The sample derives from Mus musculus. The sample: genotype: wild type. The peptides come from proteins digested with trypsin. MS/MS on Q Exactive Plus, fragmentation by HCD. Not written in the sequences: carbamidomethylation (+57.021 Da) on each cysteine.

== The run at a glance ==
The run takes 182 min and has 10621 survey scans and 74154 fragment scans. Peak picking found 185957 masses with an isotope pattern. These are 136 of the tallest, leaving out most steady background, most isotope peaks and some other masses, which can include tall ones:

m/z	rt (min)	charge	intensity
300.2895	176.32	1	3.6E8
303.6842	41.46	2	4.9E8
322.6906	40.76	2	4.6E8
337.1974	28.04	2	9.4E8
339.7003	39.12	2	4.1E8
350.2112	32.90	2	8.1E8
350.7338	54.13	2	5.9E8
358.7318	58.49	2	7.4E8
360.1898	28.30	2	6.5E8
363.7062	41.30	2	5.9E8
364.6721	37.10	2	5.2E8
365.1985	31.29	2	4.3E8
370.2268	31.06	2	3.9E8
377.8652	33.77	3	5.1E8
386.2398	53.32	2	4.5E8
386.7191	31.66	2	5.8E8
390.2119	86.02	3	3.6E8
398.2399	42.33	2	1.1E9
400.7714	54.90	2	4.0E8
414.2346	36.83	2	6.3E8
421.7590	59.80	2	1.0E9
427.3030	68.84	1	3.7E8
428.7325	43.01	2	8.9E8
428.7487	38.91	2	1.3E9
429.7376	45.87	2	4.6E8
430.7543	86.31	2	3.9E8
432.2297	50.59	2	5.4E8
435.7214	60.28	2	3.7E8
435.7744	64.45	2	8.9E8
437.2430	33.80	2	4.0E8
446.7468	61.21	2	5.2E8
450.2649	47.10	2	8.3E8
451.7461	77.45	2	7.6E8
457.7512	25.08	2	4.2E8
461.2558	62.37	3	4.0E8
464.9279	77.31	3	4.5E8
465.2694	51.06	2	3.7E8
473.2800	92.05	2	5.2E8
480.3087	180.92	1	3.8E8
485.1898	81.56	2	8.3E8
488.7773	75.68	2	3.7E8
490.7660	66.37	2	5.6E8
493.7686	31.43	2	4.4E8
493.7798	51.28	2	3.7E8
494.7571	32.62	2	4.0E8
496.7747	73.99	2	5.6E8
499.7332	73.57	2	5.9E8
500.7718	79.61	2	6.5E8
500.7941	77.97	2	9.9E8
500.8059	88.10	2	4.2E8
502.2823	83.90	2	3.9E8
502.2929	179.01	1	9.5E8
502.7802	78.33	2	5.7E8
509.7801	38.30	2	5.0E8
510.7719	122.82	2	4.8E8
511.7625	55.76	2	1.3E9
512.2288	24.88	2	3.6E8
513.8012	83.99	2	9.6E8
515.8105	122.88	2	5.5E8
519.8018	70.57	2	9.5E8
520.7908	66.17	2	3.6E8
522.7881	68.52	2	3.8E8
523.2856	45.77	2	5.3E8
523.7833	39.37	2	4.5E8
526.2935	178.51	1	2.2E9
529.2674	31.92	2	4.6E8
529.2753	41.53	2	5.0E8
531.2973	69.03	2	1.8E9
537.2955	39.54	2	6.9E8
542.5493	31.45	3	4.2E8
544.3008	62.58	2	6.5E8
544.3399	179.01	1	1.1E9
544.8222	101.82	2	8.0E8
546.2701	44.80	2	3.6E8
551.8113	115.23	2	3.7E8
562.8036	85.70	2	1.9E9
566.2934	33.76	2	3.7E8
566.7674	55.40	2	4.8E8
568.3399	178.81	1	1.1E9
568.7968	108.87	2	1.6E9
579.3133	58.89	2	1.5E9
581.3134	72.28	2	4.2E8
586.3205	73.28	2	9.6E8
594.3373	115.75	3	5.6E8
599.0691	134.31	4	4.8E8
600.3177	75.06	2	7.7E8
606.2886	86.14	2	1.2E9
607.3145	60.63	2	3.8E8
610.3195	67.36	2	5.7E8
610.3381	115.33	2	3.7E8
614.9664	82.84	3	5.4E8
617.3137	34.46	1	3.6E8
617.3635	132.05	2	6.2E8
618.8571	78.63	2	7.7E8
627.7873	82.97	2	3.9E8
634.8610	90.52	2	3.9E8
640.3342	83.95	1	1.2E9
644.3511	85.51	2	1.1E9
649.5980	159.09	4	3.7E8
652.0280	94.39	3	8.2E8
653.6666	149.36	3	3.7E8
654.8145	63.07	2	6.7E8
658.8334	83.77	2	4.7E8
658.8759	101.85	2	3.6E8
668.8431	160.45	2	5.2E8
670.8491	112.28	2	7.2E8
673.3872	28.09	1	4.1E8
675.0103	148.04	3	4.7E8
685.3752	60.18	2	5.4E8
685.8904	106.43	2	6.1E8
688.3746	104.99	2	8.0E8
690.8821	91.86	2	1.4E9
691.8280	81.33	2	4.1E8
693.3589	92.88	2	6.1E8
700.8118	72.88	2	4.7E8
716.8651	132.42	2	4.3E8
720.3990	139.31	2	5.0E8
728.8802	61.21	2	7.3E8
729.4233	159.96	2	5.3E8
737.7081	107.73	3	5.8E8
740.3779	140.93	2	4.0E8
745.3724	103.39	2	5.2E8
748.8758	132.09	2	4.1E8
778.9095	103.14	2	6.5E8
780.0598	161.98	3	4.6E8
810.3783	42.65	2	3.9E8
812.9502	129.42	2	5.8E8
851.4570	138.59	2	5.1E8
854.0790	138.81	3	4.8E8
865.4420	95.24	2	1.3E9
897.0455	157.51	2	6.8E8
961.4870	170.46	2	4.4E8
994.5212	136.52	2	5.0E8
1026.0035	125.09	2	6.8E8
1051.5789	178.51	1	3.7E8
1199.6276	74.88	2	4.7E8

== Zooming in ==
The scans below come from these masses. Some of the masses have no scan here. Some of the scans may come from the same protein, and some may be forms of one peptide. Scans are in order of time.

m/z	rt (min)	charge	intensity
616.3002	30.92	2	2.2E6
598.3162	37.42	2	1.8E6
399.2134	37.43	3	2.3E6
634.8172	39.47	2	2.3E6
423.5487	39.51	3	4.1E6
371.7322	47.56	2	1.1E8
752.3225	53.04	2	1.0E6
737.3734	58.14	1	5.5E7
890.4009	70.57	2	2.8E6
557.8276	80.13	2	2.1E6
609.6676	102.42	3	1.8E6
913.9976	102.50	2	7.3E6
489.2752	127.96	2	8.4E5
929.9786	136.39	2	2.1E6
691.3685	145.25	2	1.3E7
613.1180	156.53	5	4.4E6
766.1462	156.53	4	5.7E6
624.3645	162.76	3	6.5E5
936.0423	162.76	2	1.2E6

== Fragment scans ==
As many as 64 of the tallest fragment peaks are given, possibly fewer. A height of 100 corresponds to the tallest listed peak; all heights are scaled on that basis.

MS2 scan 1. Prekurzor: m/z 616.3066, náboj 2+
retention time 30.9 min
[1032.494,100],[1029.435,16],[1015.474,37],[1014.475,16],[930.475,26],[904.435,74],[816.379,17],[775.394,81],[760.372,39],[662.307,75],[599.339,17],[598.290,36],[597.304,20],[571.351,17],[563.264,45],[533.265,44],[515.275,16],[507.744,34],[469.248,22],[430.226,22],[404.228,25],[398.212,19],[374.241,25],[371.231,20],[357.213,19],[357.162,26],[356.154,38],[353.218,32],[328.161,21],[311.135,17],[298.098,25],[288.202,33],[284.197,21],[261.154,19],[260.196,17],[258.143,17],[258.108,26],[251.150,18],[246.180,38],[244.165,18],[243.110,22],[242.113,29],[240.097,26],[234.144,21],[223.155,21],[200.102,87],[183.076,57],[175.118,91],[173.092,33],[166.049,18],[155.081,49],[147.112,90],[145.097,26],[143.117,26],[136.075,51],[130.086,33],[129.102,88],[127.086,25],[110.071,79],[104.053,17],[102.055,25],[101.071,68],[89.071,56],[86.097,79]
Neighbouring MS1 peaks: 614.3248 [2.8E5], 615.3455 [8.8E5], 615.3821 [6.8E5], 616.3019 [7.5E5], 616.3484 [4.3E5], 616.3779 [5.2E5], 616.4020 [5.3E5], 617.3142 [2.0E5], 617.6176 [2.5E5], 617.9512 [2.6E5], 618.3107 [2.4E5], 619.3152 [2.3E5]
Rank 1: ATEGLYQANHK
Estimated confidence: 99%
Protein: Metabotropic glycine receptor (Gpr158, Q8C419)
Assignments:
- imm L/I, 86.097
- imm Q, 101.071
- imm E, 102.055
- imm H, 110.071
- y1-H2O, 129.102
- y1-NH3, 130.086
- imm Y, 136.075
- a2, 145.097
- y1, 147.112
- b2-H2O, 155.081
- b2, 173.092
- y3, 398.212
- y4, 469.248
- y5, 597.304
- y6, 760.372
- b8-H2O, 816.379
- y8, 930.475

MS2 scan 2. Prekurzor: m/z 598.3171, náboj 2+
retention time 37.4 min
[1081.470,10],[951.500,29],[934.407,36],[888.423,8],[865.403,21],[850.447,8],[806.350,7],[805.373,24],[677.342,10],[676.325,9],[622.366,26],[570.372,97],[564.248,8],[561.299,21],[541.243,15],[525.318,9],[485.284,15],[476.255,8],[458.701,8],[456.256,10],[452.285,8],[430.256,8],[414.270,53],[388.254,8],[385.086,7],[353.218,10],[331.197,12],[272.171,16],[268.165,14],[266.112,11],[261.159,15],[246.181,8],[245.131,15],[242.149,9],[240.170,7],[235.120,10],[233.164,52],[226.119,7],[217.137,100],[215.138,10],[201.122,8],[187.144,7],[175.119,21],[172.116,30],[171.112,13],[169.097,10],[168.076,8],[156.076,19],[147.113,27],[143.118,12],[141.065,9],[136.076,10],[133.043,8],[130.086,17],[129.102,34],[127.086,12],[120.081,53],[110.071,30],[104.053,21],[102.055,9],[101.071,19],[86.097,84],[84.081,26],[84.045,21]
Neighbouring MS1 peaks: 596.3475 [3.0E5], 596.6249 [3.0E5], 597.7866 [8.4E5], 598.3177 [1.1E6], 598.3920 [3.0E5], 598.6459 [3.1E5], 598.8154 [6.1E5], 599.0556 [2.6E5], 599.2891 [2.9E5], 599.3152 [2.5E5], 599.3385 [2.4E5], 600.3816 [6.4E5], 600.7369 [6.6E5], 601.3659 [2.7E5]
Rank 1: MITNNPHLQK
Estimated confidence: 99%
Protein: Metabotropic glycine receptor (Gpr158, Q8C419)
Assignments:
- imm Q-NH3, 84.045
- imm K-NH3, 84.081
- imm L/I, 86.097
- imm Q, 101.071
- imm M, 104.053
- imm H, 110.071
- y1-H2O, 129.102
- y1-NH3, 130.086
- y1, 147.113
- a2, 217.137
- b2, 245.131
- y3, 388.254
- y8^2, 476.255
- y4, 525.318
- y5, 622.366
- y7, 850.447
- y8, 951.500

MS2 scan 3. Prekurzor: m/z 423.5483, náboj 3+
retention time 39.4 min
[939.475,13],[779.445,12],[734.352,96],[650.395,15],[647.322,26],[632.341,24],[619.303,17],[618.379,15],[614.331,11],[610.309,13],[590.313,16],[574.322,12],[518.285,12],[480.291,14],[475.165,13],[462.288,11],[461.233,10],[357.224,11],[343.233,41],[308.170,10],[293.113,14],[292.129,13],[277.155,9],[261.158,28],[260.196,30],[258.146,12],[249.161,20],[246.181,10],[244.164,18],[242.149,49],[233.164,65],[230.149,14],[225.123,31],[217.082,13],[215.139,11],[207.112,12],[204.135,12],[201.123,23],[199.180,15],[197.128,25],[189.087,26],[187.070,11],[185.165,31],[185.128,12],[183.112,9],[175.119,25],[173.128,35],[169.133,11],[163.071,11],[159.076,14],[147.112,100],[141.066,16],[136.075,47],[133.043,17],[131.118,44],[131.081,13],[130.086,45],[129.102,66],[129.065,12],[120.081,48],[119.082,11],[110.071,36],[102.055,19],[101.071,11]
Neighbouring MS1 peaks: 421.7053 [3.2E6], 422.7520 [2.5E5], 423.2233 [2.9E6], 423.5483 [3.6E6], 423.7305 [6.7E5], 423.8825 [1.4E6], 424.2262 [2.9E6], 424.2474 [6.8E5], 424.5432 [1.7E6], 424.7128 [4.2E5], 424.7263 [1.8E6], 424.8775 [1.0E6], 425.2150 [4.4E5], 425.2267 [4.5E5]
Rank 1: ISECEAVHPVK
Estimated confidence: 99%
Protein: Malonyl-CoA decarboxylase, mitochondrial (Mlycd, Q99J39)
Assignments:
- imm E, 102.055
- imm H, 110.071
- y1-H2O, 129.102
- y1-NH3, 130.086
- imm C(cam), 133.043
- y1, 147.112
- a2, 173.128
- b2-H2O, 183.112
- b2, 201.123
- y2, 246.181
- internal-AVH, 308.170
- y3, 343.233
- y8-H2O^2, 461.233
- y4, 480.291
- y6, 650.395
- y7, 779.445
- y8, 939.475

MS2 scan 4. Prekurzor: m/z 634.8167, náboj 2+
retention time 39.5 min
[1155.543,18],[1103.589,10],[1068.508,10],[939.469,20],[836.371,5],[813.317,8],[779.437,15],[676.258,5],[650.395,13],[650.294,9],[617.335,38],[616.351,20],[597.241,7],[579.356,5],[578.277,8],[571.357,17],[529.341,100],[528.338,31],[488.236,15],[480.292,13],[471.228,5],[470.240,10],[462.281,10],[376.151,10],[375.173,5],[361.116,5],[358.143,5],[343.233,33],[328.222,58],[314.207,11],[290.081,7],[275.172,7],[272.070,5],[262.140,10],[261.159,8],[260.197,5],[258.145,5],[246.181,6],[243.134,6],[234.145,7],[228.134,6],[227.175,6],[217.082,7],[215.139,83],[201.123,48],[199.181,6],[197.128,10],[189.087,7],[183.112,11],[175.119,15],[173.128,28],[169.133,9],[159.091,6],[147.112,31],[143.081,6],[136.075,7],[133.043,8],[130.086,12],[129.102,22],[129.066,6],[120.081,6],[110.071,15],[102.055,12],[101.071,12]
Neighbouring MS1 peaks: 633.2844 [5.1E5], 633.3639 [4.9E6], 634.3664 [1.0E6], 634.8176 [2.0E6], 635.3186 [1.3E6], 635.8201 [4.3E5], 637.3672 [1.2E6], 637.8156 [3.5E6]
The same neutral mass as scan 3, at another charge and at about the same time. Shared peaks include that scan's b2, y1, y2, y3, y4, y6, y7 and y8.
Rank 1: ISECEAVHPVK
Estimated confidence: 99%
Protein: Malonyl-CoA decarboxylase, mitochondrial (Mlycd, Q99J39)
Assignments:
- imm E, 102.055
- imm H, 110.071
- y1-H2O, 129.102
- y1-NH3, 130.086
- imm C(cam), 133.043
- y1, 147.112
- a2, 173.128
- b2-H2O, 183.112
- b2, 201.123
- y2, 246.181
- y3, 343.233
- internal-CEA, 361.116
- y4-H2O, 462.281
- y8^2, 470.240
- y4, 480.292
- y10^2, 578.277
- y5, 579.356
- y6, 650.395
- y7, 779.437
- y8, 939.469
- y9, 1068.508
- y10, 1155.543

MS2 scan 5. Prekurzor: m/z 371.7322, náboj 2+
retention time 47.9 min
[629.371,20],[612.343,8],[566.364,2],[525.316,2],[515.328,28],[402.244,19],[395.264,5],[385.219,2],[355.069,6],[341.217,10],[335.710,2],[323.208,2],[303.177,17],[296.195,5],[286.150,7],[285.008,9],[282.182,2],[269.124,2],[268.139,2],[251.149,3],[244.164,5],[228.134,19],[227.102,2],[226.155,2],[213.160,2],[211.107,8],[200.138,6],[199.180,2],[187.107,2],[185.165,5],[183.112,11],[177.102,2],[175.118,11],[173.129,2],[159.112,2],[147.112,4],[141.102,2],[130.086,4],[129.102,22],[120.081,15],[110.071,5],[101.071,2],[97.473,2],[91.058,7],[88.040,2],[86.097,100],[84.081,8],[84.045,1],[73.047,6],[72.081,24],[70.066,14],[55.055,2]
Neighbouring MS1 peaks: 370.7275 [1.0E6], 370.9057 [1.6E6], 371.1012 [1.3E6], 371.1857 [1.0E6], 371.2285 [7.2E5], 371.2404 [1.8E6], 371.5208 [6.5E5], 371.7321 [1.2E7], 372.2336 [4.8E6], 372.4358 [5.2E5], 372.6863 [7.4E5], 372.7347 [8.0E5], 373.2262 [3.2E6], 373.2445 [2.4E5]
Rank 1: KQAGIPK isolated at M+1
Estimated confidence: 15%
Alternative assignments: GAVLVQR [10%]; other [75%]
Different peptides fit this precursor.
Protein: Trafficking protein particle complex subunit 1 (Trappc1, Q5NCF2), if the peptide is right
Assignments (top candidate):
- imm P, 70.066
- imm Q-NH3, 84.045
- imm K-NH3, 84.081
- imm L/I, 86.097
- imm Q, 101.071
- y1-H2O, 129.102
- y1-NH3, 130.086
- y1, 147.112
- y2-H2O, 226.155
- y2, 244.164
- b4, 385.219

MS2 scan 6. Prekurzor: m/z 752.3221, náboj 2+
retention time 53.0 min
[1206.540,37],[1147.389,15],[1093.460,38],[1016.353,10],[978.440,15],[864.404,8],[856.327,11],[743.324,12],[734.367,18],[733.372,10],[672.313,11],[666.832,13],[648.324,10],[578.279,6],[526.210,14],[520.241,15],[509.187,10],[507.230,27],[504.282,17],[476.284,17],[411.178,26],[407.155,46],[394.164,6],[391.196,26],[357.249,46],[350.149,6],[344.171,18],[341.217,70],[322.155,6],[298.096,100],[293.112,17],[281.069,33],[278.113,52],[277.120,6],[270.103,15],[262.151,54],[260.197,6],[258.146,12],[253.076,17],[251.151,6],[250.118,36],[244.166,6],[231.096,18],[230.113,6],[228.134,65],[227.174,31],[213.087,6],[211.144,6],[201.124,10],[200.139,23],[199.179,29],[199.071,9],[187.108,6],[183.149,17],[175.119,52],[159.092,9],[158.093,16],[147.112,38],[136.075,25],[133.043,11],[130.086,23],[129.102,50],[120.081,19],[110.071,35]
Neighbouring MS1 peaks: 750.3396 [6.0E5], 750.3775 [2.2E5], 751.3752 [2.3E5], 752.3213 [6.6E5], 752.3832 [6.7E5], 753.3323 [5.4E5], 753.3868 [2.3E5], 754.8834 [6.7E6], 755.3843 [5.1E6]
Rank 1: CHLN(+0.98)NSECMPIK
Estimated confidence: 99%
Protein: Metabotropic glycine receptor (Gpr158, Q8C419)
Assignments:
- imm H, 110.071
- y1-H2O, 129.102
- y1-NH3, 130.086
- a1, 133.043
- y1, 147.112
- y2, 260.197
- a2, 270.103
- b2, 298.096
- y3, 357.249
- b3, 411.178
- b4-NH3, 509.187
- b4, 526.210
- y5, 648.324
- y11^2, 672.313
- p-H2O^2, 743.324
- b7, 856.327
- y7, 864.404
- y8, 978.440
- b8, 1016.353
- y9, 1093.460
- b9, 1147.389
- y10, 1206.540

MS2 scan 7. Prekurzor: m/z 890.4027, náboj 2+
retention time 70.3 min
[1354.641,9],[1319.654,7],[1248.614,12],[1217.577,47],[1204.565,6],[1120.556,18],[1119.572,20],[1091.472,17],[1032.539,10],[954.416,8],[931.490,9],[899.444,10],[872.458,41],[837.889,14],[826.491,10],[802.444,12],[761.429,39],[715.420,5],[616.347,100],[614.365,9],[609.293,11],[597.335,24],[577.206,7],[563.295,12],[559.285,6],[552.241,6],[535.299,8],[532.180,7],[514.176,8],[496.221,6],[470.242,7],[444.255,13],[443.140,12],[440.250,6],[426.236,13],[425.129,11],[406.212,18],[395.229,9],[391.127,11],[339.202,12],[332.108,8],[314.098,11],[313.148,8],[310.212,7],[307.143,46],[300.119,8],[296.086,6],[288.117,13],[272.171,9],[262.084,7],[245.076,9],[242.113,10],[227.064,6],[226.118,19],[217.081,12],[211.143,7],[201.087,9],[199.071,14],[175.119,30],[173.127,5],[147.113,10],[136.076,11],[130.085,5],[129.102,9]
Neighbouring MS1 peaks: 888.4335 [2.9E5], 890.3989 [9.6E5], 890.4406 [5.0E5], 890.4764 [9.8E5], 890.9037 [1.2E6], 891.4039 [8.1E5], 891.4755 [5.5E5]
Rank 1: EDSEAESTESVPLVCK
Estimated confidence: 99%
Protein: Metabotropic glycine receptor (Gpr158, Q8C419)
Assignments:
- y1-H2O, 129.102
- y1-NH3, 130.085
- y1, 147.113
- a2, 217.081
- b2-H2O, 227.064
- b2, 245.076
- internal-SEA, 288.117
- y2, 307.143
- internal-VPL, 310.212
- b3-H2O, 314.098
- b3, 332.108
- y3, 406.212
- b4-H2O, 443.140
- internal-PLVC, 470.242
- b5-H2O, 514.176
- y5, 616.347
- y6, 715.420
- y7, 802.444
- y8, 931.490
- y9, 1032.539
- y10, 1119.572
- y11, 1248.614
- y12, 1319.654

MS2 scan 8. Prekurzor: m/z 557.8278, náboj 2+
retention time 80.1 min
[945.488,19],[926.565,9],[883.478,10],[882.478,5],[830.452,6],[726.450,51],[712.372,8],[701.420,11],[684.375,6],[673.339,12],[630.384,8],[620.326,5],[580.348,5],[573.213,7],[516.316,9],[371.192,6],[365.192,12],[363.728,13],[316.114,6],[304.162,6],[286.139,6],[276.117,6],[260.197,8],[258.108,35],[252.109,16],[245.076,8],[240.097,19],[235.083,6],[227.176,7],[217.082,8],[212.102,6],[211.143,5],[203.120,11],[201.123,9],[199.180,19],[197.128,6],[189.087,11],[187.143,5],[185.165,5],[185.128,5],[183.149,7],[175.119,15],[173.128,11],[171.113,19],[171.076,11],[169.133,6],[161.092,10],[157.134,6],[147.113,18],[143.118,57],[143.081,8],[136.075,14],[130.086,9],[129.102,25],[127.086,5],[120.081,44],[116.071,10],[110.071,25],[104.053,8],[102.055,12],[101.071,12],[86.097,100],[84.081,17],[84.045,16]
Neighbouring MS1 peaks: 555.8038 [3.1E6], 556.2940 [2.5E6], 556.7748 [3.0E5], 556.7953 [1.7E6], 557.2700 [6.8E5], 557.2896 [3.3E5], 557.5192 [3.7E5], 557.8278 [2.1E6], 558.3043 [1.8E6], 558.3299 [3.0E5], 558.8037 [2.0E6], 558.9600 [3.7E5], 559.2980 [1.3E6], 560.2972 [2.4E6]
Rank 1: STSLPLAQGIK
Estimated confidence: 99%
Protein: Alpha-aminoadipic semialdehyde dehydrogenase (Aldh7a1, Q9DBF1)
Assignments:
- imm Q-NH3, 84.045
- imm K-NH3, 84.081
- imm L/I, 86.097
- imm Q, 101.071
- y1-H2O, 129.102
- y1-NH3, 130.086
- y1, 147.113
- a2, 161.092
- b2-H2O, 171.076
- b2, 189.087
- b3-H2O, 258.108
- y2, 260.197
- b3, 276.117
- y7^2, 363.728
- b4-H2O, 371.192
- y5, 516.316
- internal-PLAQGI, 580.348
- y7, 726.450
- y9, 926.565

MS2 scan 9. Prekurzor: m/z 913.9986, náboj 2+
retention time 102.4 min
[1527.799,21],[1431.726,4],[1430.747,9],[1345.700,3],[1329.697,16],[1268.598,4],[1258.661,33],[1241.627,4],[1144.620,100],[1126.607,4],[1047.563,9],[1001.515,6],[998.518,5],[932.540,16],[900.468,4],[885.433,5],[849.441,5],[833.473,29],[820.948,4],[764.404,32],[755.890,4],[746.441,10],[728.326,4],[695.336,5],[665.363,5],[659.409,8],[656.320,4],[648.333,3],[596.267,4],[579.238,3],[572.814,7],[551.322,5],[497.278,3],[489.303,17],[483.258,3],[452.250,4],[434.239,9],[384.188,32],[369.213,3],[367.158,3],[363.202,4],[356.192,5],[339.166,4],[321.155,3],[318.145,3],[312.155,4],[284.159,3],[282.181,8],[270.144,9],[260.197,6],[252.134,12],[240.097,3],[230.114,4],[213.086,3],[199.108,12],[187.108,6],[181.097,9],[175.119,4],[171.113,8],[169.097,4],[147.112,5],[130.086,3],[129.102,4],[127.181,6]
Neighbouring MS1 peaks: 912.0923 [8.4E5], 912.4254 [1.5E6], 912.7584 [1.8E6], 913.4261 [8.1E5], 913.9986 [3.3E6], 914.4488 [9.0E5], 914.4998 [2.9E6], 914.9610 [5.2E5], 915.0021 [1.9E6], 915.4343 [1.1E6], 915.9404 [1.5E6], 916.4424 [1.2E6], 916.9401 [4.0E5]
Rank 1: VSLPTANPDVSSGITQIK
Estimated confidence: 99%
Protein: Metabotropic glycine receptor (Gpr158, Q8C419)
Assignments:
- y1-H2O, 129.102
- y1-NH3, 130.086
- y1, 147.112
- b2-H2O, 169.097
- internal-GI, 171.113
- internal-PT-H2O, 181.097
- b2, 187.108
- internal-PT, 199.108
- internal-PD, 213.086
- internal-TQ, 230.114
- internal-PTA-H2O, 252.134
- y2, 260.197
- internal-PTA, 270.144
- b3-H2O, 282.181
- internal-PDV, 312.155
- internal-PTAN, 384.188
- y4, 489.303
- b6-H2O, 551.322
- y11^2, 572.814
- internal-PTANPD, 596.267
- y6, 659.409
- y7, 746.441
- y15-NH3^2, 755.890
- y15^2, 764.404
- y16^2, 820.948
- y8, 833.473
- y9, 932.540
- y10, 1047.563
- y11-H2O, 1126.607
- y11, 1144.620
- y12-NH3, 1241.627
- y12, 1258.661
- y13, 1329.697
- y14, 1430.747
- y15, 1527.799

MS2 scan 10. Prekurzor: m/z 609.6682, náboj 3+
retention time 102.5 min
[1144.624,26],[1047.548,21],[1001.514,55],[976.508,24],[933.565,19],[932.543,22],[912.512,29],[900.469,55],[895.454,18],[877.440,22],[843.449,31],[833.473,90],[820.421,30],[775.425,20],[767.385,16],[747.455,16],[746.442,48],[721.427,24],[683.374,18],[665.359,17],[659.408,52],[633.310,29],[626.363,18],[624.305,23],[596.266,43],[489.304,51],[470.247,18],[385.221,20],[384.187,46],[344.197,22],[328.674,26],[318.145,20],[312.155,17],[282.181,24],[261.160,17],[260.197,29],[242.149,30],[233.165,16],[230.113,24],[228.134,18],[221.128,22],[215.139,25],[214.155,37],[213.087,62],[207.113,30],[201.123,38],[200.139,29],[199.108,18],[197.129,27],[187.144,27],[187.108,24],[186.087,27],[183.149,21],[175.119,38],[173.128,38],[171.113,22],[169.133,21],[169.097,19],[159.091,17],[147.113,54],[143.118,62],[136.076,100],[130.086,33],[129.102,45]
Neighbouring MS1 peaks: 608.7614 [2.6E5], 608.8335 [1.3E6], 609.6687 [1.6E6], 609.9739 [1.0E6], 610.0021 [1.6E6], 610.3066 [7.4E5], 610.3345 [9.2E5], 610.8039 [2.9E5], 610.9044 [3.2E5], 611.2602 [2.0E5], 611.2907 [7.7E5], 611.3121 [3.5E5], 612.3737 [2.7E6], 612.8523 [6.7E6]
Same neutral mass as scan 9, in a different charge state and at about the same time. The peaks in common include that scan's y1, y2, y4, y6, y7, y8, y9 and y11.
Rank 1: VSLPTANPDVSSGITQIK
Estimated confidence: 99%
Protein: Metabotropic glycine receptor (Gpr158, Q8C419)
Assignments:
- y1-H2O, 129.102
- y1-NH3, 130.086
- y1, 147.113
- b2-H2O, 169.097
- b2, 187.108
- y2, 260.197
- b3-H2O, 282.181
- internal-PDV, 312.155
- internal-PTAN, 384.187
- y4, 489.304
- internal-PTANPD, 596.266
- y6, 659.408
- y13^2, 665.359
- b7, 683.374
- y7, 746.442
- y8, 833.473
- b9-H2O, 877.440
- b9, 895.454
- y9, 932.543
- b10-H2O, 976.508
- y11, 1144.624

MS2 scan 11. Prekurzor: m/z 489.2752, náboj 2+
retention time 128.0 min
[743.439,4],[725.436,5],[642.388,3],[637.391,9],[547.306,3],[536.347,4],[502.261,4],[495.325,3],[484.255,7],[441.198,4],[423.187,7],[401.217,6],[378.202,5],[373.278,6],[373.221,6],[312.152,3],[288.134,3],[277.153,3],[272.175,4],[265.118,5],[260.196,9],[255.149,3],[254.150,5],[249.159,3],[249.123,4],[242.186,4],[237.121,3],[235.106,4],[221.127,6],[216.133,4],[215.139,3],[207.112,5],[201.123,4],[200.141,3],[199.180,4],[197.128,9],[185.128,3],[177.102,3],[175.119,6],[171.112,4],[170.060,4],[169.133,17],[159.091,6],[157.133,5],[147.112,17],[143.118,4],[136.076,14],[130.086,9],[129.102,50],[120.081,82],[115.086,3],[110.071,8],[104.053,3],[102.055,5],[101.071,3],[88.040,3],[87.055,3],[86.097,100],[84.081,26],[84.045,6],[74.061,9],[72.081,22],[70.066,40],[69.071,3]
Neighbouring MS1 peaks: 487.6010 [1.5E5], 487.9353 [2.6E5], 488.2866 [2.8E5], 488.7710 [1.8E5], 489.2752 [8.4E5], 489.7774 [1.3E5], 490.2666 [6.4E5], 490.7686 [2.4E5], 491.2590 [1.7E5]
Rank 1: SFTPERIK
Estimated confidence: 90%
Protein: Aldo-keto reductase family 1 member D1 (Akr1d1, Q8VCX1)
Assignments:
- imm P, 70.066
- imm T, 74.061
- imm E-H2O, 84.045
- imm K-NH3, 84.081
- imm L/I, 86.097
- imm E, 102.055
- imm F, 120.081
- y1-H2O, 129.102
- y1-NH3, 130.086
- y1, 147.112
- a2, 207.112
- internal-FT-CO, 221.127
- b2, 235.106
- y2-H2O, 242.186
- internal-FT, 249.123
- y2, 260.196
- y5, 642.388
- y6-H2O, 725.436
- y6, 743.439

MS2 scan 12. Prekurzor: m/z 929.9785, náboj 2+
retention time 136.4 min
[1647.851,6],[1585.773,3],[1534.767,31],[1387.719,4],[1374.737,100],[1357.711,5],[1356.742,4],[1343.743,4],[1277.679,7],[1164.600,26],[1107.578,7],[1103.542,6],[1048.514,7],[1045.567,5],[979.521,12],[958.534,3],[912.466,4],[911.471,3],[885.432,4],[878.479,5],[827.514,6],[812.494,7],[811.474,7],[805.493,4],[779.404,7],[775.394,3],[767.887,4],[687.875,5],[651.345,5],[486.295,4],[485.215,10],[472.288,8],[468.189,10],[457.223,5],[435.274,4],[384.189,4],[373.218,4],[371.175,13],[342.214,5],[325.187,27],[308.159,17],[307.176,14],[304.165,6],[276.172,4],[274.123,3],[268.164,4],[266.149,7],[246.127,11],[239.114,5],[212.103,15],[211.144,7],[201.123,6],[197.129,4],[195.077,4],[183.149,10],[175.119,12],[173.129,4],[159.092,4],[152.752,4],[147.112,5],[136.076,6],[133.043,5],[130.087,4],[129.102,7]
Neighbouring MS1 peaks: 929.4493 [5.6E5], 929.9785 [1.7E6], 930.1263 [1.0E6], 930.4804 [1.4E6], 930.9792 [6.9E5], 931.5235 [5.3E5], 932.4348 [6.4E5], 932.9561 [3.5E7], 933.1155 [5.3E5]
Rank 1: NPLCPLGQTVQSELFR
Estimated confidence: 99%
Protein: Trafficking protein particle complex subunit 1 (Trappc1, Q5NCF2)
Assignments:
- imm C(cam), 133.043
- internal-TV-CO, 173.129
- y1, 175.119
- internal-PL-CO, 183.149
- b2-NH3, 195.077
- internal-TV, 201.123
- internal-PL, 211.144
- b2, 212.103
- internal-LC-CO, 246.127
- internal-PLG, 268.164
- internal-LC, 274.123
- b3-H2O, 307.176
- b3-NH3, 308.159
- b3, 325.187
- internal-PLC, 371.175
- y3, 435.274
- a4, 457.223
- b4-NH3, 468.189
- b4, 485.215
- y5, 651.345
- y12^2, 687.875
- y13^2, 767.887
- y6, 779.404
- y7, 878.479
- y8, 979.521
- y9, 1107.578
- y10, 1164.600
- y11, 1277.679
- y12-NH3, 1357.711
- y12, 1374.737
- y13, 1534.767
- y14, 1647.851

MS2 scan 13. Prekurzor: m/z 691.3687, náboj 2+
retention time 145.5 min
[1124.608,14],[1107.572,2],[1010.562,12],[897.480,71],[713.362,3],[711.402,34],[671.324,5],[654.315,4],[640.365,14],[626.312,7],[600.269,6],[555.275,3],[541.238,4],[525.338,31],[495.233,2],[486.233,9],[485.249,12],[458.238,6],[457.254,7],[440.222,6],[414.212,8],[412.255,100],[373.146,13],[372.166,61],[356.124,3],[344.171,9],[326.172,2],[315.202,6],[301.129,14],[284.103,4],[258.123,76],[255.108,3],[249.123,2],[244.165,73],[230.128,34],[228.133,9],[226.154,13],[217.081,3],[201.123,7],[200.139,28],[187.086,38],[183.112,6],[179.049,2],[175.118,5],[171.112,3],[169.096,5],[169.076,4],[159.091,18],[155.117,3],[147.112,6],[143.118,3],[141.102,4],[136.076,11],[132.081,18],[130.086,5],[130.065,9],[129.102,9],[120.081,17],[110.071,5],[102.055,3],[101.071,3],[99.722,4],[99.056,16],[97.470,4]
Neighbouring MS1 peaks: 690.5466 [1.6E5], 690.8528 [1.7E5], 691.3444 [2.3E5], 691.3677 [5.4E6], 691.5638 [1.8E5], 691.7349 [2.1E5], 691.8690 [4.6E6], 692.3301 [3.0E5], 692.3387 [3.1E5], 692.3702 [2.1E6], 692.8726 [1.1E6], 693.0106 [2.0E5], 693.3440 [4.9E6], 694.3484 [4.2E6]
Rank 1: AWNIWADIPAPK
Estimated confidence: 99%
Protein: Alpha-aminoadipic semialdehyde dehydrogenase (Aldh7a1, Q9DBF1)
Assignments:
- y1-H2O, 129.102
- y1-NH3, 130.086
- internal-PA-CO, 141.102
- y1, 147.112
- imm W, 159.091
- internal-PA, 169.096
- internal-NI-CO, 200.139
- y2-H2O, 226.154
- internal-NI, 228.133
- a2, 230.128
- y2, 244.165
- b2, 258.123
- internal-WN, 301.129
- y3, 315.202
- internal-DIP, 326.172
- a3, 344.171
- b3, 372.166
- y4, 412.255
- internal-WNI, 414.212
- a4, 457.254
- b4, 485.249
- internal-IWAD, 486.233
- y5, 525.338
- y6, 640.365
- b5, 671.324
- y7, 711.402
- y8, 897.480
- y9, 1010.562
- y10-NH3, 1107.572
- y10, 1124.608

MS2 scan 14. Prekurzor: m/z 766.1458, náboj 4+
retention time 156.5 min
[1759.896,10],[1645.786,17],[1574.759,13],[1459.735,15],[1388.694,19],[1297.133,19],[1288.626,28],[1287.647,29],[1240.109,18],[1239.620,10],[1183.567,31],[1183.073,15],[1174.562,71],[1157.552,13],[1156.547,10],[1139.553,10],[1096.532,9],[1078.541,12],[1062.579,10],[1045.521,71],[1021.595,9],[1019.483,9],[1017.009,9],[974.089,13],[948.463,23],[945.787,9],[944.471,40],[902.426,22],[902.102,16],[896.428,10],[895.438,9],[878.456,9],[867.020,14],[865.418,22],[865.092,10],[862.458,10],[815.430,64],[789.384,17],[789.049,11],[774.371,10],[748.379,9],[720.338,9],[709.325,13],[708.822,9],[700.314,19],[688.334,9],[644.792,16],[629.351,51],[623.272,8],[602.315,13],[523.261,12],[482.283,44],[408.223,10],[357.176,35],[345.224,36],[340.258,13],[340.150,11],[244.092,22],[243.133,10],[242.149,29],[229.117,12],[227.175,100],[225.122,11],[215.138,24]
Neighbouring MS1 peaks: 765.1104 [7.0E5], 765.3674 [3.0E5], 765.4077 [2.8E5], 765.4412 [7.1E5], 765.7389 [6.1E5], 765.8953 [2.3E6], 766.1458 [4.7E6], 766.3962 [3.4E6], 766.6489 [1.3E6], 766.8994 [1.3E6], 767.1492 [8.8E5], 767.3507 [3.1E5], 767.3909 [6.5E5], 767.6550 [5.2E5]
Rank 1: ILLQDLSSSAHHLAN(+0.98)ATLETEWFHGLR isolated at M+1
Estimated confidence: 90%
Protein: Metabotropic glycine receptor (Gpr158, Q8C419)
Assignments:
- internal-TL, 215.138
- internal-LE-H2O, 225.122
- b2, 227.175
- internal-DL, 229.117
- internal-LQ, 242.149
- internal-LE, 243.133
- internal-QD, 244.092
- b3, 340.258
- y3, 345.224
- internal-LQD, 357.176
- y6^2, 408.223
- y4, 482.283
- y8^2, 523.261
- y5, 629.351
- y21^3, 789.049
- y21^3 13C, 789.384
- y6, 815.430
- y23^3, 865.092
- b17-H2O^2, 878.456
- y7, 944.471
- y16^2, 948.463
- y17^2, 1017.009
- y8, 1045.521
- y20^2, 1139.553
- y9-H2O, 1156.547
- y9-H2O 13C, 1157.552
- y9, 1174.562
- y21^2, 1183.073
- y21^2 13C, 1183.567
- y22^2, 1239.620
- y10, 1287.647
- y23^2, 1297.133
- y11, 1388.694
- y12, 1459.735
- y13, 1574.759
- y14, 1645.786

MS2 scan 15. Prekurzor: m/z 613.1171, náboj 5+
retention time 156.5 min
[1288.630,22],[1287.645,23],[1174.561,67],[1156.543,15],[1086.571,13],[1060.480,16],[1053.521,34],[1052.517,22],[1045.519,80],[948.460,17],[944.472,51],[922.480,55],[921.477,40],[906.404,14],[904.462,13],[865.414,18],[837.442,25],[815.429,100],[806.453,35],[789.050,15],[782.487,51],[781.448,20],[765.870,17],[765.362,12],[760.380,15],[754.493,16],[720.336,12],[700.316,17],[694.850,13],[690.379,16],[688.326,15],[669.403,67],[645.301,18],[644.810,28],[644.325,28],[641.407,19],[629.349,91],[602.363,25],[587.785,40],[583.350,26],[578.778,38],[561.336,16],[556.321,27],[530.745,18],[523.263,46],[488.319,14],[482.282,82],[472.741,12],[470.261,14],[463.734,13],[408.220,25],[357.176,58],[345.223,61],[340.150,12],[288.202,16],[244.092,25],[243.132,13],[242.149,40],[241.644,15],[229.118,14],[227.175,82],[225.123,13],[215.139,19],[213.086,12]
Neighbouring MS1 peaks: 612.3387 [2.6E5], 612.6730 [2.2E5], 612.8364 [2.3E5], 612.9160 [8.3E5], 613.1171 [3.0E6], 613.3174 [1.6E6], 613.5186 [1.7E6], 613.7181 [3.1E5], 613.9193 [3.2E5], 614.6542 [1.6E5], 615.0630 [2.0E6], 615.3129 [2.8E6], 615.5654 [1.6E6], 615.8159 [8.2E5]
Rank 1: ILLQDLSSSAHHLAN(+0.98)ATLETEWFHGLR isolated at M+1
Estimated confidence: 85%
Alternative assignments: other [15%]
Protein: Metabotropic glycine receptor (Gpr158, Q8C419)
Assignments:
- internal-TL, 215.139
- internal-LE-H2O, 225.123
- b2, 227.175
- internal-DL, 229.118
- y4^2, 241.644
- internal-LQ, 242.149
- internal-LE, 243.132
- internal-QD, 244.092
- y2, 288.202
- y3, 345.223
- internal-LQD, 357.176
- y6^2, 408.220
- y7-H2O^2, 463.734
- internal-LLQD, 470.261
- y7^2, 472.741
- y4, 482.282
- y8^2, 523.263
- y9-H2O^2, 578.778
- b5, 583.350
- y9^2, 587.785
- y5, 629.349
- y10^2, 644.325
- y11^2, 694.850
- y21^3, 789.050
- y6, 815.429
- y7, 944.472
- y8, 1045.519
- y18^2, 1052.517
- y9-H2O, 1156.543
- y9, 1174.561
- y10, 1287.645

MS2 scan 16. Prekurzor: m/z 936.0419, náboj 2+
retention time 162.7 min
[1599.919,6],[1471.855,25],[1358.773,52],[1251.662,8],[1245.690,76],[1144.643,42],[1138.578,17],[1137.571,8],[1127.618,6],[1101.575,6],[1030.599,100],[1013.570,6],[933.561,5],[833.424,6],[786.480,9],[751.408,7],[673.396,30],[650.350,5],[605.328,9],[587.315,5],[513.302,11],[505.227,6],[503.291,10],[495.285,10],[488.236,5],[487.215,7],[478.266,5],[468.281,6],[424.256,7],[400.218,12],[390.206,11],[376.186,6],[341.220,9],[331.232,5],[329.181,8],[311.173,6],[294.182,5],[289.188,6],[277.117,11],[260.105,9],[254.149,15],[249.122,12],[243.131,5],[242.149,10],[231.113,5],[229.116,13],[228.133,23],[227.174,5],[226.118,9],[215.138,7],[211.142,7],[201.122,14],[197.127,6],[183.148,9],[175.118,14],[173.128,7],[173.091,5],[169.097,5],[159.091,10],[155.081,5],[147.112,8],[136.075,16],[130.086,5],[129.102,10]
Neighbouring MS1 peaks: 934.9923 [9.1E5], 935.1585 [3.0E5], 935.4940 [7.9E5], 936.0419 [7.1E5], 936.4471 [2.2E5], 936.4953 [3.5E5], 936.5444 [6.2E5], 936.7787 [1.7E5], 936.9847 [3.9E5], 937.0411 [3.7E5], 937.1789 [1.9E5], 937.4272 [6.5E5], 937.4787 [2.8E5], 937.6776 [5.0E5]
Rank 1: ATVQLLTNPFIGLLTNR
Estimated confidence: 99%
Protein: Synaptic vesicular amine transporter (Slc18a2, Q8BRU6)
Assignments:
- b2-H2O, 155.081
- b2, 173.091
- internal-TV-CO, 173.128
- y1, 175.118
- internal-LT-H2O, 197.127
- internal-TV, 201.122
- internal-LT, 215.138
- internal-LL, 227.174
- internal-VQ, 228.133
- internal-QL, 242.149
- b3-H2O, 254.149
- internal-TVQ-H2O, 311.173
- internal-TVQ, 329.181
- y3, 390.206
- b4, 400.218
- y4, 503.291
- b5, 513.302
- y6, 673.396
- y7, 786.480
- y9-NH3, 1013.570
- y9, 1030.599
- y10-NH3, 1127.618
- y10, 1144.643
- y11, 1245.690
- y12, 1358.773
- y13, 1471.855
- y14, 1599.919

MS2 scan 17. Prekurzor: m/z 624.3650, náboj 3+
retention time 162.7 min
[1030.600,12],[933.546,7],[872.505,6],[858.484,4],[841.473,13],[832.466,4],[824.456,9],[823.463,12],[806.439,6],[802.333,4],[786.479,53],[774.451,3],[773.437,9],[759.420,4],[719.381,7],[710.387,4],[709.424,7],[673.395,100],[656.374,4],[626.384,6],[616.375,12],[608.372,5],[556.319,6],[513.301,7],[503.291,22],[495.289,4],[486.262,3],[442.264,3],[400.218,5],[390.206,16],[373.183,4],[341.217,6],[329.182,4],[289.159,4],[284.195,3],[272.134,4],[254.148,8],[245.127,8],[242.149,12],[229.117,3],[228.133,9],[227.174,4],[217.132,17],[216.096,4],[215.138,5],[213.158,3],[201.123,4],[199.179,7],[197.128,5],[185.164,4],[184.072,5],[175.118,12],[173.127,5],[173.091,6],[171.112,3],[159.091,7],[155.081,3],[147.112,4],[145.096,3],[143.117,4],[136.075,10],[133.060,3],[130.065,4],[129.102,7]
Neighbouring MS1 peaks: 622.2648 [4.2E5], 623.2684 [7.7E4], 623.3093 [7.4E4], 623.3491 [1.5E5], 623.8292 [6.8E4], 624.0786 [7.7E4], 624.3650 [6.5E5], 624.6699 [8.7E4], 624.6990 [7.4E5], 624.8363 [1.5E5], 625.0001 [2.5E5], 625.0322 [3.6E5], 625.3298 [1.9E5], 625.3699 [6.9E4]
Same neutral mass as scan 16, at another charge and at about the same time. Recurring here: that scan's b4, b5, y1, y3, y4, y6, y7 and y9.
Rank 1: ATVQLLTNPFIGLLTNR
Estimated confidence: 99%
Protein: Synaptic vesicular amine transporter (Slc18a2, Q8BRU6)
Assignments:
- internal-IG-CO, 143.117
- a2, 145.096
- b2-H2O, 155.081
- internal-IG, 171.112
- b2, 173.091
- internal-TV-CO, 173.127
- y1, 175.118
- internal-LT-H2O, 197.128
- internal-LL-CO, 199.179
- internal-TV, 201.123
- internal-LT, 215.138
- internal-TN, 216.096
- internal-PF-CO, 217.132
- internal-LL, 227.174
- internal-VQ, 228.133
- internal-QL, 242.149
- internal-PF, 245.127
- b3-H2O, 254.148
- y2-NH3, 272.134
- internal-IGL, 284.195
- y2, 289.159
- internal-TVQ, 329.182
- internal-VQL, 341.217
- y3-NH3, 373.183
- y3, 390.206
- b4, 400.218
- internal-TVQL, 442.264
- y4-NH3, 486.262
- b5-H2O, 495.289
- y4, 503.291
- b5, 513.301
- b6-H2O, 608.372
- y5, 616.375
- b6, 626.384
- y6-NH3, 656.374
- y6, 673.395
- b7-H2O, 709.424
- y7, 786.479
- b8-H2O, 823.463
- b8, 841.473
- y8, 933.546
- y9, 1030.600

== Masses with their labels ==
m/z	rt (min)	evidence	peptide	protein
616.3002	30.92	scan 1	ATEGLYQANHK	Gpr158
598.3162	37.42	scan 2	MITNNPHLQK	Gpr158
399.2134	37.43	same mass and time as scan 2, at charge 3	MITNNPHLQK	Gpr158
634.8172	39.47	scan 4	ISECEAVHPVK	Mlycd
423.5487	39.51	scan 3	ISECEAVHPVK	Mlycd
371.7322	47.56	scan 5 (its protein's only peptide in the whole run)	KQAGIPK isolated at M+1 (only a guess)	Trappc1, if the peptide is right (rests on one peptide)
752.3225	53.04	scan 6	CHLN(+0.98)NSECMPIK	Gpr158
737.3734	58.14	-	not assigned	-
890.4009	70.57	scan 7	EDSEAESTESVPLVCK	Gpr158
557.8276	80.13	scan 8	STSLPLAQGIK	Aldh7a1
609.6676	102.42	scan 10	VSLPTANPDVSSGITQIK	Gpr158
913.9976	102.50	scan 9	VSLPTANPDVSSGITQIK	Gpr158
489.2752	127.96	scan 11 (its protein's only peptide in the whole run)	SFTPERIK	Akr1d1 (rests on one peptide)
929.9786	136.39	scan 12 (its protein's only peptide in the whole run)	NPLCPLGQTVQSELFR	Trappc1 (rests on one peptide)
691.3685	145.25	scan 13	AWNIWADIPAPK	Aldh7a1
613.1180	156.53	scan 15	ILLQDLSSSAHHLAN(+0.98)ATLETEWFHGLR isolated at M+1	Gpr158
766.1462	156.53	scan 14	ILLQDLSSSAHHLAN(+0.98)ATLETEWFHGLR isolated at M+1	Gpr158
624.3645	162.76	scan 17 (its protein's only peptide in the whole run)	ATVQLLTNPFIGLLTNR	Slc18a2 (rests on one peptide)
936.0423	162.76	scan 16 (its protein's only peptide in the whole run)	ATVQLLTNPFIGLLTNR	Slc18a2 (rests on one peptide)

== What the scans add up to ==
- Scans 1, 2, 6, 7, 9, 10, 14 and 15: 6 peptides of Metabotropic glycine receptor (Gpr158, Q8C419). These scans cover residues 201-227, 330-341, 733-742, 863-878, 975-992 and 1048-1058 of its 1200 residues.
- Scans 8 and 13: 2 peptides of Alpha-aminoadipic semialdehyde dehydrogenase (Aldh7a1, Q9DBF1). These scans cover residues 98-109 and 527-537 of its 539 residues.